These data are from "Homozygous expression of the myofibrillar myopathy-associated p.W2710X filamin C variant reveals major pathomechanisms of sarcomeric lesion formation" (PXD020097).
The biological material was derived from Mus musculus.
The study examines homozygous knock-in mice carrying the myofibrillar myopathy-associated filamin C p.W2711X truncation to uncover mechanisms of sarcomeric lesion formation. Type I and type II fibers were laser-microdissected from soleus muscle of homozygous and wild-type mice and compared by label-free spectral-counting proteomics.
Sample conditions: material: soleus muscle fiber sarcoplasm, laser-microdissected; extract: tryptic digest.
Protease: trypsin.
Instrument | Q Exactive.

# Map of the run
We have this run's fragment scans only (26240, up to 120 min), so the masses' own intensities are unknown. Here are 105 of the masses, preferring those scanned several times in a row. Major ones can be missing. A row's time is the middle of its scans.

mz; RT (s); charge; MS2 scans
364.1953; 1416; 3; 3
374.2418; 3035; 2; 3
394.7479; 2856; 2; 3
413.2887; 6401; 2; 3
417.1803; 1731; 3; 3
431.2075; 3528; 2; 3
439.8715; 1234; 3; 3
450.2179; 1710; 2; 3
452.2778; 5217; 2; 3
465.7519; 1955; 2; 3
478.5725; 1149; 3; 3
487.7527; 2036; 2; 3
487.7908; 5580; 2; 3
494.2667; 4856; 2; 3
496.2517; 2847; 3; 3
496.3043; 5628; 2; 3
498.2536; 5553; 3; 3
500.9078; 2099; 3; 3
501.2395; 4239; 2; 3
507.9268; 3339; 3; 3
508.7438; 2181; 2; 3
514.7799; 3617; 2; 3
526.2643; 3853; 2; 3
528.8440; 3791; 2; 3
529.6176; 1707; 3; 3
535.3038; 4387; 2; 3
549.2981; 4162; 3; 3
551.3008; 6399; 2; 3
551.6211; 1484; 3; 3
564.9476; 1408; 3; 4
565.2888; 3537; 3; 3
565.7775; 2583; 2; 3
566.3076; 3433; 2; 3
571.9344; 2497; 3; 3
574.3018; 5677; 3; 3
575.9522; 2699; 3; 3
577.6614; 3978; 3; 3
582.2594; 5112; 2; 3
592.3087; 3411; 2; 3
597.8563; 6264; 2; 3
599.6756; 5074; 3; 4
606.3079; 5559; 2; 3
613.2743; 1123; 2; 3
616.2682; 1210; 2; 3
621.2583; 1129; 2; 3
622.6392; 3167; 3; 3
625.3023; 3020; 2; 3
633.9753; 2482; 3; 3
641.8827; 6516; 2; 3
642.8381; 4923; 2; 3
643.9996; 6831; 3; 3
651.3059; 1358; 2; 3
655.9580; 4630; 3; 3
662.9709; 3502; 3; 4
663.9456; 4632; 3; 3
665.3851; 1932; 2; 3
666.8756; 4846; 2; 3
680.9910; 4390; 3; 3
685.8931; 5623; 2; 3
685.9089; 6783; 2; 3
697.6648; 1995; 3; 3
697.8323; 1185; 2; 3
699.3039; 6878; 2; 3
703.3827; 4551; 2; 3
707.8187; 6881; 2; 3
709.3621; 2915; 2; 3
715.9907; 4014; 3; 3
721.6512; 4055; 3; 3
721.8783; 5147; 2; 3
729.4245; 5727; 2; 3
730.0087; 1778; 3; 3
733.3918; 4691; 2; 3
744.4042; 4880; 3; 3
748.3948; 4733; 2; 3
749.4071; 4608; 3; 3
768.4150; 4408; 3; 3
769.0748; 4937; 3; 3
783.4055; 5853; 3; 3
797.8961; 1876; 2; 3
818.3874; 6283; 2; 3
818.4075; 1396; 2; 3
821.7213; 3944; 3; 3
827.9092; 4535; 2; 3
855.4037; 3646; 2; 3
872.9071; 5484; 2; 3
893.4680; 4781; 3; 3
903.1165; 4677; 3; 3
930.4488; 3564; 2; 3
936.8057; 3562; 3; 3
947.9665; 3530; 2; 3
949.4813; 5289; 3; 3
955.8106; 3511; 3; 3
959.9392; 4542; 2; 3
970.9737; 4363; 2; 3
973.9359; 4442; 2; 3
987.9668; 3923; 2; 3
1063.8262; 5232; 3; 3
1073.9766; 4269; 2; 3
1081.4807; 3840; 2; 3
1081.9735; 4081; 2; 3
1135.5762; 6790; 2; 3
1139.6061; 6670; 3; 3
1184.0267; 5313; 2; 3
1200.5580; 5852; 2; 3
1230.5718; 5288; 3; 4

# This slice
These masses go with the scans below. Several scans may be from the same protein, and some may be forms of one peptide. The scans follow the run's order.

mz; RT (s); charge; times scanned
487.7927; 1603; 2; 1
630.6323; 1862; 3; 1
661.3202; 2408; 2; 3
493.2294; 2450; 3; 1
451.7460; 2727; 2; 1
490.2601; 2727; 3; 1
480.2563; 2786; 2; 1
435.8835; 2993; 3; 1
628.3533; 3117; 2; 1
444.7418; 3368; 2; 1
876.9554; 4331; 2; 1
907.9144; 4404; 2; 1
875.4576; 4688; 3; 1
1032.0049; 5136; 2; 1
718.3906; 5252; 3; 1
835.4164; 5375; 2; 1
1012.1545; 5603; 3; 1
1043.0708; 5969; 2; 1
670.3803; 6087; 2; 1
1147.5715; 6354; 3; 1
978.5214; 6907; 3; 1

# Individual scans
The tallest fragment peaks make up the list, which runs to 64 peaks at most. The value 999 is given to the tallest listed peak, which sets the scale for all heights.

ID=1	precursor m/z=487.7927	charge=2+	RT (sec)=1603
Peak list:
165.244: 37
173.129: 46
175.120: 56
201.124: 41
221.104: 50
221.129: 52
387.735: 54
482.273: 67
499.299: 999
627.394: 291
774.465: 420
Ion assignments: y1 175.120; y4 499.299; y5 627.394; y6 774.465; y6++ 387.735; b2 201.124; y4-NH3 482.273; a2 173.129
Rank 1: VTFKPQVR (near certain)
From: Caveolae-associated protein 4 (Cavin4, A2AMM0)

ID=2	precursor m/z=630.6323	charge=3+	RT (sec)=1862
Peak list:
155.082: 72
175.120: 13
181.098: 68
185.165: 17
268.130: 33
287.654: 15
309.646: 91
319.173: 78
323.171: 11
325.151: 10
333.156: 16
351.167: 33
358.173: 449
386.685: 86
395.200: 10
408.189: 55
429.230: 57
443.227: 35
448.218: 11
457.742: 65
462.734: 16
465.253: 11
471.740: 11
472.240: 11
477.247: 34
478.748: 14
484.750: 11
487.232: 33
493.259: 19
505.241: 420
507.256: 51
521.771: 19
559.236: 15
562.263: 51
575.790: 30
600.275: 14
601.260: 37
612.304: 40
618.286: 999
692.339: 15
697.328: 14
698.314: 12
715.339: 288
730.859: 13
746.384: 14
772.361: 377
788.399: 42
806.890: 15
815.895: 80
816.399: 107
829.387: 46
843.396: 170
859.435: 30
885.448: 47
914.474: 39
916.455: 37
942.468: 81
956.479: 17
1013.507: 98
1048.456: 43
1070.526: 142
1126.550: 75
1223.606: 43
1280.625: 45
Ion assignments: no assignments
Rank 1: unassigned

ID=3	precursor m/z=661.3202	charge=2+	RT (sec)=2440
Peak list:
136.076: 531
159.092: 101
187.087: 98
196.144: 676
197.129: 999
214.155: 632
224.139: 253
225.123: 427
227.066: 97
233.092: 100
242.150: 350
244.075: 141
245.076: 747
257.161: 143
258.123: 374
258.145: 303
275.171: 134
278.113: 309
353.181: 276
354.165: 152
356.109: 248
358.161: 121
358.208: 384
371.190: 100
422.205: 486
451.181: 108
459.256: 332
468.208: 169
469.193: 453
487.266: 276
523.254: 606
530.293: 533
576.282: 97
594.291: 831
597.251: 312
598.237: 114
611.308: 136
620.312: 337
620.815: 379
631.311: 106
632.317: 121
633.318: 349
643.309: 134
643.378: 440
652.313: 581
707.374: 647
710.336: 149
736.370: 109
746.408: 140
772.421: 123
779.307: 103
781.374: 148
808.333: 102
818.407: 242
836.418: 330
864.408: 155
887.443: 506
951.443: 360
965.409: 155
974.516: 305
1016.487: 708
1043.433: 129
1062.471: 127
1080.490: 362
Ion assignments: y2 275.171; y3 422.205; y4 523.254; y5 594.291; y6 707.374; y7 836.418; y8 951.443; y9 1080.490; b2 242.150; b3 371.190; y2-H2O 257.161; y2-NH3 258.145; y3-CH4SO 358.208; y4-CH4SO 459.256; y5-CH4SO 530.293; y5-H2O 576.282; y6-CH4SO 643.378; y7-CH4SO 772.421; y7-H2O 818.407; y8-CH4SO 887.443; y9-CH4SO 1016.487; y9-H2O 1062.471; b2-H2O 224.139; b2-NH3 225.123; b3-H2O 353.181; b3-NH3 354.165; b4-H2O 468.208; b4-NH3 469.193; b5-H2O 597.251; b5-NH3 598.237; b6-H2O 710.336; b7-H2O 781.374; a2 214.155; parent-H2O++ 652.313; internal ED-H2O 227.066; internal ED 245.076; internal LED 358.161
Rank 1: QLEDELATM(+15.99)QK (near certain)
From: Tropomyosin alpha-3 chain (Tpm3, P21107)

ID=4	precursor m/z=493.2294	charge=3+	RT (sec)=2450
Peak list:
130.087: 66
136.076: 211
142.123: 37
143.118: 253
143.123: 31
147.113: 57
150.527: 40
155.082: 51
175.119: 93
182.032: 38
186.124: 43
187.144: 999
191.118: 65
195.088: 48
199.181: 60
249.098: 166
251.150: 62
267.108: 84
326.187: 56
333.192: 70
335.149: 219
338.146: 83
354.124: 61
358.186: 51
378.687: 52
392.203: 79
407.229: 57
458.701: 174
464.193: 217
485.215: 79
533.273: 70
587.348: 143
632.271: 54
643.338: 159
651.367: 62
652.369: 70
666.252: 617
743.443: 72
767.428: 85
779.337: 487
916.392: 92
Ion assignments: y1 175.119; y2 335.149; y3 464.193; y5 666.252; y6 779.337; y7 916.392; y7++ 458.701; y10++ 632.271; a2 187.144; internal EH-H2O 249.098; internal HL 251.150; internal EH 267.108; internal AEH 338.146; internal FAEH 485.215
Rank 1: TIFAEHLSDEC(+57.02)R (near certain)
From: Large ribosomal subunit protein uL3-like (Rpl3l, E9PWZ3)

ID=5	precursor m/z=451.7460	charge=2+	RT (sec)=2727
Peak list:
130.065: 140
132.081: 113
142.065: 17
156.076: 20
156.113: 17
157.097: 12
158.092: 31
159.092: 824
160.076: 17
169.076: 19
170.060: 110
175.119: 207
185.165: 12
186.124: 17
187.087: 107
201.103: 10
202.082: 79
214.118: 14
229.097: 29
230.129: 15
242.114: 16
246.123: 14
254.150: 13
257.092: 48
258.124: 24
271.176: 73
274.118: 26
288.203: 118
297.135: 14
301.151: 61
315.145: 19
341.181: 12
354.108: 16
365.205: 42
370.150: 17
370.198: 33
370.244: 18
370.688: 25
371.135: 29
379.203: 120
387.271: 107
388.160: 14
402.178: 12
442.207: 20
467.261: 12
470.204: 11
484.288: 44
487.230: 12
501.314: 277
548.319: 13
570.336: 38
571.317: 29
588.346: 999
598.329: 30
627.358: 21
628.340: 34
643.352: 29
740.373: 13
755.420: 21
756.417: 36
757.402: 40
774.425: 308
Ion assignments: y1 175.119; y2 288.203; y3 387.271; y4 501.314; y5 588.346; y6 774.425; b3 315.145; b4 402.178; y1-NH3 158.092; y2-NH3 271.176; y3-NH3 370.244; y4-NH3 484.288; y5-H2O 570.336; y5-NH3 571.317; y6-H2O 756.417; y6-NH3 757.402; y6-NH3++ 379.203; b3-H2O 297.135; internal NV-CO 186.124; internal SN 202.082; internal NV 214.118; internal AW-CO 230.129; internal WS-CO 246.123; internal AW 258.124; internal WS 274.118; internal SNV 301.151; internal WSN-H2O 370.150; internal WSN 388.160; internal WSNV 487.230; immonium W 159.092
Rank 1: GAWSNVLR (near certain)
From: ADP/ATP translocase 1 (Slc25a4, P48962) (or a close relative)

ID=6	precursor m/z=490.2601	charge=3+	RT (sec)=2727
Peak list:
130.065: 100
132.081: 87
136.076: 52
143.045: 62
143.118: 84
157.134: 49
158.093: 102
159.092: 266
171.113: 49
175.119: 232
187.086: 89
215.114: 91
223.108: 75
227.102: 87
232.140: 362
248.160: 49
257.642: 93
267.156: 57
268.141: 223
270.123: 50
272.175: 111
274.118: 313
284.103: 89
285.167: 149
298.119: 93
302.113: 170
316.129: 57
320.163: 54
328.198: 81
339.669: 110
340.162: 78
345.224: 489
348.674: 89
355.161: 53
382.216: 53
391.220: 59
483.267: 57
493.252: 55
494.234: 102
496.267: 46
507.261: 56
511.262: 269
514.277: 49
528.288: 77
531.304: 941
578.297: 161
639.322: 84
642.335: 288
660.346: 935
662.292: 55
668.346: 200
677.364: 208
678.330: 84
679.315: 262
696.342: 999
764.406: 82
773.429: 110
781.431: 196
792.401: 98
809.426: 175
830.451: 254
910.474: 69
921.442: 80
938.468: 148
Ion assignments: y1 175.119; y2 232.140; y3 345.224; y4 531.304; y5 660.346; y6 773.429; y7 830.451; b2 285.167; b3 382.216; b4 511.262; b5 639.322; b5++ 320.163; b6 696.342; b6++ 348.674; b7 809.426; b8 938.468; y1-NH3 158.093; y2-NH3 215.114; y3-NH3 328.198; y4-NH3 514.277; y4-NH3++ 257.642; y5-H2O 642.335; b2-H2O 267.156; b2-NH3 268.141; b4-H2O 493.252; b4-NH3 494.234; b6-H2O 678.330; b6-NH3 679.315; b6-H2O++ 339.669; b6-NH3++ 340.162; b7-NH3 792.401; b8-NH3 921.442; a4 483.267; a6 668.346; a7 781.431; a8 910.474; internal GL-CO 143.118; internal GL 171.113; internal PE 227.102; internal EW-H2O 298.119; internal EW 316.129; internal PEQ 355.161; immonium W 159.092
Rank 1: QRPEQGLEWIGR (near certain)
From: VDJ complex (A0NA69)

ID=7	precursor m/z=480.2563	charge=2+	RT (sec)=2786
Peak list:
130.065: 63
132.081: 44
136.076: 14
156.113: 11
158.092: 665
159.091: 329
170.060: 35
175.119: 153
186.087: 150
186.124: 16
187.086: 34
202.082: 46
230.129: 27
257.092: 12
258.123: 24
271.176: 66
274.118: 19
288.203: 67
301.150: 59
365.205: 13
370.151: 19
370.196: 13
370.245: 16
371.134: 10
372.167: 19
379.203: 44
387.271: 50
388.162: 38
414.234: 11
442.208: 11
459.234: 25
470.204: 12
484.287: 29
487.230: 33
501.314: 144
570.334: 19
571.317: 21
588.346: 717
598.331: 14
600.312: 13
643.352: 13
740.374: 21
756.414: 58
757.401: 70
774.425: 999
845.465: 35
Relative to scan 5, the neutral mass is about 57.02 Da heavier. Shared peaks include scan 5's y1, y2, y3, y4, y5 and y6. Moved by the same mass: scan 5's b3 to 372.167.
Ion assignments: y1 175.119; y2 288.203; y3 387.271; y4 501.314; y5 588.346; y6 774.425; y7 845.465; b2 186.087; b3 372.167; y2-NH3 271.176; y3-NH3 370.245; y4-NH3 484.287; y5-H2O 570.334; y5-NH3 571.317; y6-H2O 756.414; y6-NH3 757.401; y6-NH3++ 379.203; y7-H2O++ 414.234; a2 158.092; internal SN 202.082; internal AW-CO 230.129; internal AW 258.123; internal WS 274.118; internal SNV 301.150; internal WSN-H2O 370.151; internal WSN 388.162; internal WSNV 487.230; immonium W 159.091
Rank 1: (+57.02)-GAWSNVLR (very likely)
From: ADP/ATP translocase 1 (Slc25a4, P48962) (or a close relative)

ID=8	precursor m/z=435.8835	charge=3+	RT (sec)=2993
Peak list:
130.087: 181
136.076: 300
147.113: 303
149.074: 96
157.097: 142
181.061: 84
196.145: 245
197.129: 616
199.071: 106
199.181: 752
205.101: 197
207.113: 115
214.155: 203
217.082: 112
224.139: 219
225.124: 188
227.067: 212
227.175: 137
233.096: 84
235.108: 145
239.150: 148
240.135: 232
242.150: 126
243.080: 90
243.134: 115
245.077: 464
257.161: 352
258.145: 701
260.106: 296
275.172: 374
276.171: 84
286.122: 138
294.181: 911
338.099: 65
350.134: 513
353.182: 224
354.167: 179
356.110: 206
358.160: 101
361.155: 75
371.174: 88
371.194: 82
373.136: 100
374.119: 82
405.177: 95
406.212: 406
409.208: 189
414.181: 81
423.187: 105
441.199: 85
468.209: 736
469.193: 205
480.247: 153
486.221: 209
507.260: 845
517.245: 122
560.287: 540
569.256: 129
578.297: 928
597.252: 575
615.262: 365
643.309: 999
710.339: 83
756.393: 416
Against scan 3, the neutral mass is about 16.00 Da lighter. Recurring here: that scan's b2, b3 and y2. Moved by the same mass: that scan's y3 to 406.212, y4 to 507.260, y5 to 578.297.
Ion assignments: y1 147.113; y2 275.172; y3 406.212; y4 507.260; y5 578.297; b2 242.150; b3 371.194; b4 486.221; b5 615.262; y1-NH3 130.087; y2-H2O 257.161; y2-NH3 258.145; y5-H2O 560.287; b2-H2O 224.139; b2-NH3 225.124; b3-H2O 353.182; b3-NH3 354.167; b4-H2O 468.209; b4-NH3 469.193; b5-H2O 597.252; b6-H2O 710.339; a2 214.155; internal TM-CO 205.101; internal ED-CO 217.082; internal ED-H2O 227.067; internal TM 233.096; internal LE 243.134; internal ED 245.077; internal MQ 260.106; internal EDE-H2O 356.110; internal LED 358.160; internal TMQ 361.155; internal EDE 374.119
Rank 1: QLEDELATMQK (near certain)
From: Tropomyosin alpha-3 chain (Tpm3, P21107)
Likely interfering peptide: ILYADFK [z=2] - b2 227.175; y2 294.181; y3 409.208; y4 480.247; y5 643.309; y6 756.393

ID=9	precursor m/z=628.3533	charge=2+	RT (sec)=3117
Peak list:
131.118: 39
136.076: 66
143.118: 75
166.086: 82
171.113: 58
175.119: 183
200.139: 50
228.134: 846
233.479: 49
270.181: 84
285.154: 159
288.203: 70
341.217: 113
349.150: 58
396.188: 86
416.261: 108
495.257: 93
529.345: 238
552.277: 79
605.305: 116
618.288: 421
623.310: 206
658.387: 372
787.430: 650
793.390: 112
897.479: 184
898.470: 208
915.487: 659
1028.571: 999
Ion assignments: y1 175.119; y2 288.203; y8 915.487; y9 1028.571; b2 228.134; b3 341.217; y8-H2O 897.479; a2 200.139; internal LG-CO 143.118; internal LG 171.113; internal GLV 270.181; internal NLG 285.154
Rank 1: LNLGLVNEDIR (likely)
From: Guanine nucleotide exchange protein SMCR8 (Smcr8, Q3UMB5), if the peptide is right

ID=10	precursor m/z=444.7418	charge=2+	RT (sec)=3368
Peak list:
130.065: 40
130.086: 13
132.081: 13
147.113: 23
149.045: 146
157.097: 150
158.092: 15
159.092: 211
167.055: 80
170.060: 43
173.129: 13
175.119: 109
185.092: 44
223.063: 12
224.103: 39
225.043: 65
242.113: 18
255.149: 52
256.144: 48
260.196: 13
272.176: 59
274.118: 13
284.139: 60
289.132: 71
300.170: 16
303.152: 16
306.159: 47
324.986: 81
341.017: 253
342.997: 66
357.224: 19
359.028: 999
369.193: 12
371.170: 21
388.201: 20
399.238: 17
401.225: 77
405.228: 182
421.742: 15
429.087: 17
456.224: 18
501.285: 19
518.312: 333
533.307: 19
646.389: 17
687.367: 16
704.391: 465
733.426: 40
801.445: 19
Ion assignments: y1 175.119; y2 306.159; y3 405.228; y4 518.312; y5 704.391; y6 801.445; y6++ 401.225; b2 185.092; b3 371.170; y1-NH3 158.092; y2-NH3 289.132; y3-NH3 388.201; y4-NH3 501.285; y5-NH3 687.367; a2 157.097; internal PW-CO 256.144; internal WL-CO 272.176; internal PW 284.139; internal WL 300.170; internal WLV 399.238; immonium W 159.092
Rank 1: SPWLVMR (near certain)
From: Telethonin (Tcap, O70548)

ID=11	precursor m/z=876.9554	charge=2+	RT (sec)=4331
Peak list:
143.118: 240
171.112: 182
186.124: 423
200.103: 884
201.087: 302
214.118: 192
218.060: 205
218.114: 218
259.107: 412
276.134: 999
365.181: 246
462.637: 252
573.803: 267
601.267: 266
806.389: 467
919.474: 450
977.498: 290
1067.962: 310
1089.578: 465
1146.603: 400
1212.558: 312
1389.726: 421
Ion assignments: y2 218.114; y3 365.181; b2 214.118; b8 806.389; b9 919.474; b11 1089.578; b12 1146.603; b12++ 573.803; y2-H2O 200.103; y2-NH3 201.087; a2 186.124; internal LG-CO 143.118; internal LG 171.112; internal FQ 276.134
Rank 1: NVNAGGHK(+27.99)LGLGLEFQA (long shot)
From: Non-selective voltage-gated ion channel VDAC1 (Vdac1, Q60932), if the peptide is right

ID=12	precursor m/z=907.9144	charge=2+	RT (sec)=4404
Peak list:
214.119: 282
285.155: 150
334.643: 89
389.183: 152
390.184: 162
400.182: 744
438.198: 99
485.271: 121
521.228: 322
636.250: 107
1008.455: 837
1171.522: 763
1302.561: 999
Ion assignments: y3 521.228; y4 636.250; y8 1008.455; y9 1171.522; y10 1302.561; b2 214.119; b3 285.155; b4 400.182
Rank 1: K(+27.99)GADIMYTGTLDC(+57.02)WR (very likely)
From: ADP/ATP translocase 1 (Slc25a4, P48962)

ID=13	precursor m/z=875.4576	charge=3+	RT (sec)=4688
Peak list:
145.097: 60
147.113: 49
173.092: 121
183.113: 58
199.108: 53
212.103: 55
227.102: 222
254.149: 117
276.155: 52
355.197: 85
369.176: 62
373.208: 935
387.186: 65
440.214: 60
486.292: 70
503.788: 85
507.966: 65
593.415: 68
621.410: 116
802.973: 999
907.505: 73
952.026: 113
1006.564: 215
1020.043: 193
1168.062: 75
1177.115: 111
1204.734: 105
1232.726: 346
Ion assignments: y1 147.113; y2 276.155; y3 373.208; y4 486.292; y14++ 802.973; y21++ 1177.115; b2 173.092; b4 387.186; y3-H2O 355.197; b3-H2O 254.149; b4-H2O 369.176; b5-H2O 440.214; a2 145.097; internal PE-CO 199.108; internal PE 227.102
Rank 1: ATVDAEGNFDPRPVETLNVIIPEK (very likely)
From: Ryanodine receptor 1 (Ryr1, E9PZQ0)

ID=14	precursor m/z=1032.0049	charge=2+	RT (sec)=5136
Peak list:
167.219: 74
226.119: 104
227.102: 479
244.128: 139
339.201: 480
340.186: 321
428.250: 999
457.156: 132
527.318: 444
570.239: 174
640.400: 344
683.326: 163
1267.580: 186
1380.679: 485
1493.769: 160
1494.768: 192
Ion assignments: y10 1267.580; y11 1380.679; y12 1493.769; b4 457.156; b5 570.239; b6 683.326; internal PEI 340.186; y12 M+1 1494.768
Rank 1: DDPEIILNTTTYYYSVR (very likely)
From: Ryanodine receptor 1 (Ryr1, E9PZQ0)

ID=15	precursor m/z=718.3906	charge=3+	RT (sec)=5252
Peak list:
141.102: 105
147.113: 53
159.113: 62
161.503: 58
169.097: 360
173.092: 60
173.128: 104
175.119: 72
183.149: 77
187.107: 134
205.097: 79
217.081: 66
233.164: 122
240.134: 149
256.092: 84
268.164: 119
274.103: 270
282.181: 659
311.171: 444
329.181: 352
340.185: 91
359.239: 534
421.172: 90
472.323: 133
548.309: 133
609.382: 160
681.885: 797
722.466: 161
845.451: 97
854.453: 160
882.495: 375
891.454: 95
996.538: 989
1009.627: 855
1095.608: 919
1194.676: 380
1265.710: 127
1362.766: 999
Ion assignments: y1 175.119; y3 359.239; y4 472.323; y5 609.382; y6 722.466; y7 882.495; y8 996.538; y9 1095.608; y9++ 548.309; y10 1194.676; y11 1265.710; y12 1362.766; y12++ 681.885; b2 187.107; b2-H2O 169.097; b3-H2O 282.181; a2 159.113; internal FG 205.097; internal TD 217.081; internal APA 240.134; internal GTD-H2O 256.092; internal PAV 268.164; internal GTD 274.103; internal FGTD 421.172
Rank 1: VSLFGTDAPAVVNC(+57.02)LHILAR (near certain)
From: Ryanodine receptor 1 (Ryr1, E9PZQ0)

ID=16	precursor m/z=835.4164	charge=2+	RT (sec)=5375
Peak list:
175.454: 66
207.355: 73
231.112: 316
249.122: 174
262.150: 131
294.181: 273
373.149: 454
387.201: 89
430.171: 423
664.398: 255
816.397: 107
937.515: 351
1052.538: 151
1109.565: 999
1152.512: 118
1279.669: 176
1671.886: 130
Ion assignments: y2 294.181; y5 664.398; y7 937.515; y8 1052.538; y9 1109.565; y11 1279.669; b3-H2O 373.149; b4-H2O 430.171; a2 249.122
Rank 1: EFNGLGDC(+57.02)LTK(+27.99)IFK (long shot)
From: ADP/ATP translocase 1 (Slc25a4, P48962), if the peptide is right

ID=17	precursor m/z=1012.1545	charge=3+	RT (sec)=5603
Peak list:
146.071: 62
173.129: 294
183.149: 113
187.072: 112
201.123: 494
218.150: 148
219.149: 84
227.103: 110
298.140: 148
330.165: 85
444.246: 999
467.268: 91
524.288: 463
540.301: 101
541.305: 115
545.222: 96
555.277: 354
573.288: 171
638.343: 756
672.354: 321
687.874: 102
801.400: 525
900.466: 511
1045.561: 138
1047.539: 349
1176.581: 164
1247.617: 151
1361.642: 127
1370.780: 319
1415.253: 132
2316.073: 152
Ion assignments: y2 218.150; y4 444.246; y5 573.288; y6 672.354; y7 801.400; y8 900.466; y9 1047.539; y10 1176.581; y11 1247.617; b2 201.123; b3 330.165; b5 540.301; y5-H2O 555.277; a2 173.129; internal GE 187.072; internal EP 227.103; internal PEA 298.140; internal PSSGTD 545.222
Rank 1: SLEPLPSSGTDFGALGEEAEFVEVEPEAK (very likely)
From: Sorting and assembly machinery component 50 homolog (Samm50, Q8BGH2)

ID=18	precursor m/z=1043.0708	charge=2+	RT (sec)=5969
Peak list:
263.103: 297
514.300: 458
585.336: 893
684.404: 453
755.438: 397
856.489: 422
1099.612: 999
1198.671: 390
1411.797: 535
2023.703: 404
Ion assignments: y4 514.300; y5 585.336; y6 684.404; y7 755.438; y8 856.489; y10 1099.612; y11 1198.671; y14 1411.797; b2 263.103
Rank 1: DFLAGGIAAAVSK(+27.99)TAVAPIER (toss-up)
From: ADP/ATP translocase 1 (Slc25a4, P48962), if the peptide is right

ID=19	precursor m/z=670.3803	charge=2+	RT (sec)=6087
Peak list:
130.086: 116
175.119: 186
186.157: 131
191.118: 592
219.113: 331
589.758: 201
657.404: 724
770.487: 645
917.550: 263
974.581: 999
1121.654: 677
Ion assignments: y1 175.119; y5 657.404; y6 770.487; y7 917.550; y8 974.581; y9 1121.654; b2 219.113; a2 191.118
Rank 1: FAFGFLQQLLR (near certain)
From: Ryanodine receptor 1 (Ryr1, E9PZQ0)

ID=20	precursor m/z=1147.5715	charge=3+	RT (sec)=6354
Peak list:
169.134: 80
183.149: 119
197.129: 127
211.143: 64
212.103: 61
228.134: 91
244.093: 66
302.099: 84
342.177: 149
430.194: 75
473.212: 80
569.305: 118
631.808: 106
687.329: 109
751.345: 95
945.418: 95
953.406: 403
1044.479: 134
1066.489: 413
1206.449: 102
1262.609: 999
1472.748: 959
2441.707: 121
Ion assignments: y6 751.345; y8 953.406; y9 1066.489; y11 1262.609; y11++ 631.808; y13 1472.748; b6 687.329; b8 945.418; b8++ 473.212; b9 1044.479; internal PV-CO 169.134; internal IP-CO 183.149; internal PV 197.129; internal IP 211.143; internal NL 228.134; internal QD 244.093; internal NLN 342.177
Rank 1: SNDKELEEVNLNNIQDIPIPVLSDLC(+57.02)EAMK (very likely)
From: Tropomodulin-4 (Tmod4, Q9JLH8)

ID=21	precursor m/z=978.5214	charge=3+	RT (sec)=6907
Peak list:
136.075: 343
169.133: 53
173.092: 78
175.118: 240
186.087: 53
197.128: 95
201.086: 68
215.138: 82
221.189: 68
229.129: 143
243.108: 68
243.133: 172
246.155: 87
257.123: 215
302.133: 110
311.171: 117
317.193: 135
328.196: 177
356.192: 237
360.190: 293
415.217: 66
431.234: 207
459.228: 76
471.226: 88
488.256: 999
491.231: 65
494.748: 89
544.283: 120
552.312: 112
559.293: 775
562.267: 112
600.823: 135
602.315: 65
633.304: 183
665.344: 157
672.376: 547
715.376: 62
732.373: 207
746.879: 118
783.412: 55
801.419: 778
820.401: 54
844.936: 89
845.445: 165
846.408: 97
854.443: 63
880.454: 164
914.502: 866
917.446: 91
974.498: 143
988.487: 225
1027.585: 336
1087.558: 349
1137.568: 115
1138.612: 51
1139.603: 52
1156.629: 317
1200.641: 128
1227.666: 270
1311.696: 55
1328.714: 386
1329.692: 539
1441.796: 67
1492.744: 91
Ion assignments: y1 175.118; y2 246.155; y3 317.193; y4 431.234; y5 488.256; y6 559.293; y7 672.376; y8 801.419; y9 914.502; y10 1027.585; y11 1156.629; y12 1227.666; y13 1328.714; y14 1441.796; b5 356.192; b7 552.312; b8 715.376; b9 846.408; b10 917.446; b11 988.487; b12 1087.558; b13 1200.641; b14 1329.692; b15 1492.744; y2-NH3 229.129; y5-NH3 471.226; y8-H2O 783.412; y11-H2O 1138.612; y11-NH3 1139.603; a5 328.196; internal PV-CO 169.133; internal TA 173.092; internal NA 186.087; internal PV 197.128; internal AE 201.086; internal LT 215.138; internal AGN 243.108; internal LE 243.133; internal NAA 257.123; internal TAE 302.133; internal PVY 360.190; internal LTAE 415.217; internal PVYM 491.231; internal PVYMA 562.267; internal PVYMAA 633.304; immonium Y 136.075
Rank 1: VGAGAPVYMAAVLEYLTAEILELAGNAAR (near certain)
From: Histone H2A type 2-A (Hist2h2aa1, Q6GSS7) (or a close relative)

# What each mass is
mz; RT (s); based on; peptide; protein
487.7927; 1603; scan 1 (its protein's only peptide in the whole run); VTFKPQVR; Cavin4 (rests on one peptide)
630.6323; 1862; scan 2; unlabelled; -
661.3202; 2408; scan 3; QLEDELATM(+15.99)QK; Tpm3
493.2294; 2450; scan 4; TIFAEHLSDEC(+57.02)R; Rpl3l
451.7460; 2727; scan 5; GAWSNVLR; Slc25a4 (or a close relative)
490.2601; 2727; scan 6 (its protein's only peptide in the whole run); QRPEQGLEWIGR; VDJ complex (A0NA69) (rests on one peptide)
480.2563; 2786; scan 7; (+57.02)-GAWSNVLR; Slc25a4 (or a close relative)
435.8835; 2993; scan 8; QLEDELATMQK; Tpm3
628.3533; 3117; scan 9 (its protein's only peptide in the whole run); LNLGLVNEDIR (uncertain); Smcr8, if the peptide is right (rests on one peptide)
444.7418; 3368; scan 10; SPWLVMR; Tcap
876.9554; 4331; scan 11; NVNAGGHK(+27.99)LGLGLEFQA (only a guess); Vdac1, if the peptide is right
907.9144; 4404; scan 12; K(+27.99)GADIMYTGTLDC(+57.02)WR; Slc25a4
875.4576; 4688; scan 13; ATVDAEGNFDPRPVETLNVIIPEK; Ryr1
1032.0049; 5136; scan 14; DDPEIILNTTTYYYSVR; Ryr1
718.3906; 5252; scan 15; VSLFGTDAPAVVNC(+57.02)LHILAR; Ryr1
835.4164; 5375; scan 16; EFNGLGDC(+57.02)LTK(+27.99)IFK (only a guess); Slc25a4, if the peptide is right
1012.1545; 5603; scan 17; SLEPLPSSGTDFGALGEEAEFVEVEPEAK; Samm50
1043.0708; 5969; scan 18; DFLAGGIAAAVSK(+27.99)TAVAPIER (only a guess); Slc25a4, if the peptide is right
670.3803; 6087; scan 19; FAFGFLQQLLR; Ryr1
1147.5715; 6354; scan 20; SNDKELEEVNLNNIQDIPIPVLSDLC(+57.02)EAMK; Tmod4
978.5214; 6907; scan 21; VGAGAPVYMAAVLEYLTAEILELAGNAAR; Hist2h2aa1 (or a close relative)

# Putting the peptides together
- Scans 5, 7 and 12: 2 peptides of ADP/ATP translocase 1 (Slc25a4, P48962). These scans cover residues 245-259 and 273-280 of its 298 residues. 1 of the peptides could also come from a close relative. Scans 16 and 18 may belong here too.
- Scans 13, 14, 15 and 19: 4 peptides of Ryanodine receptor 1 (Ryr1, E9PZQ0). These scans cover residues 1423-1439, 2728-2751, 2956-2966 and 3055-3074 of its 5035 residues.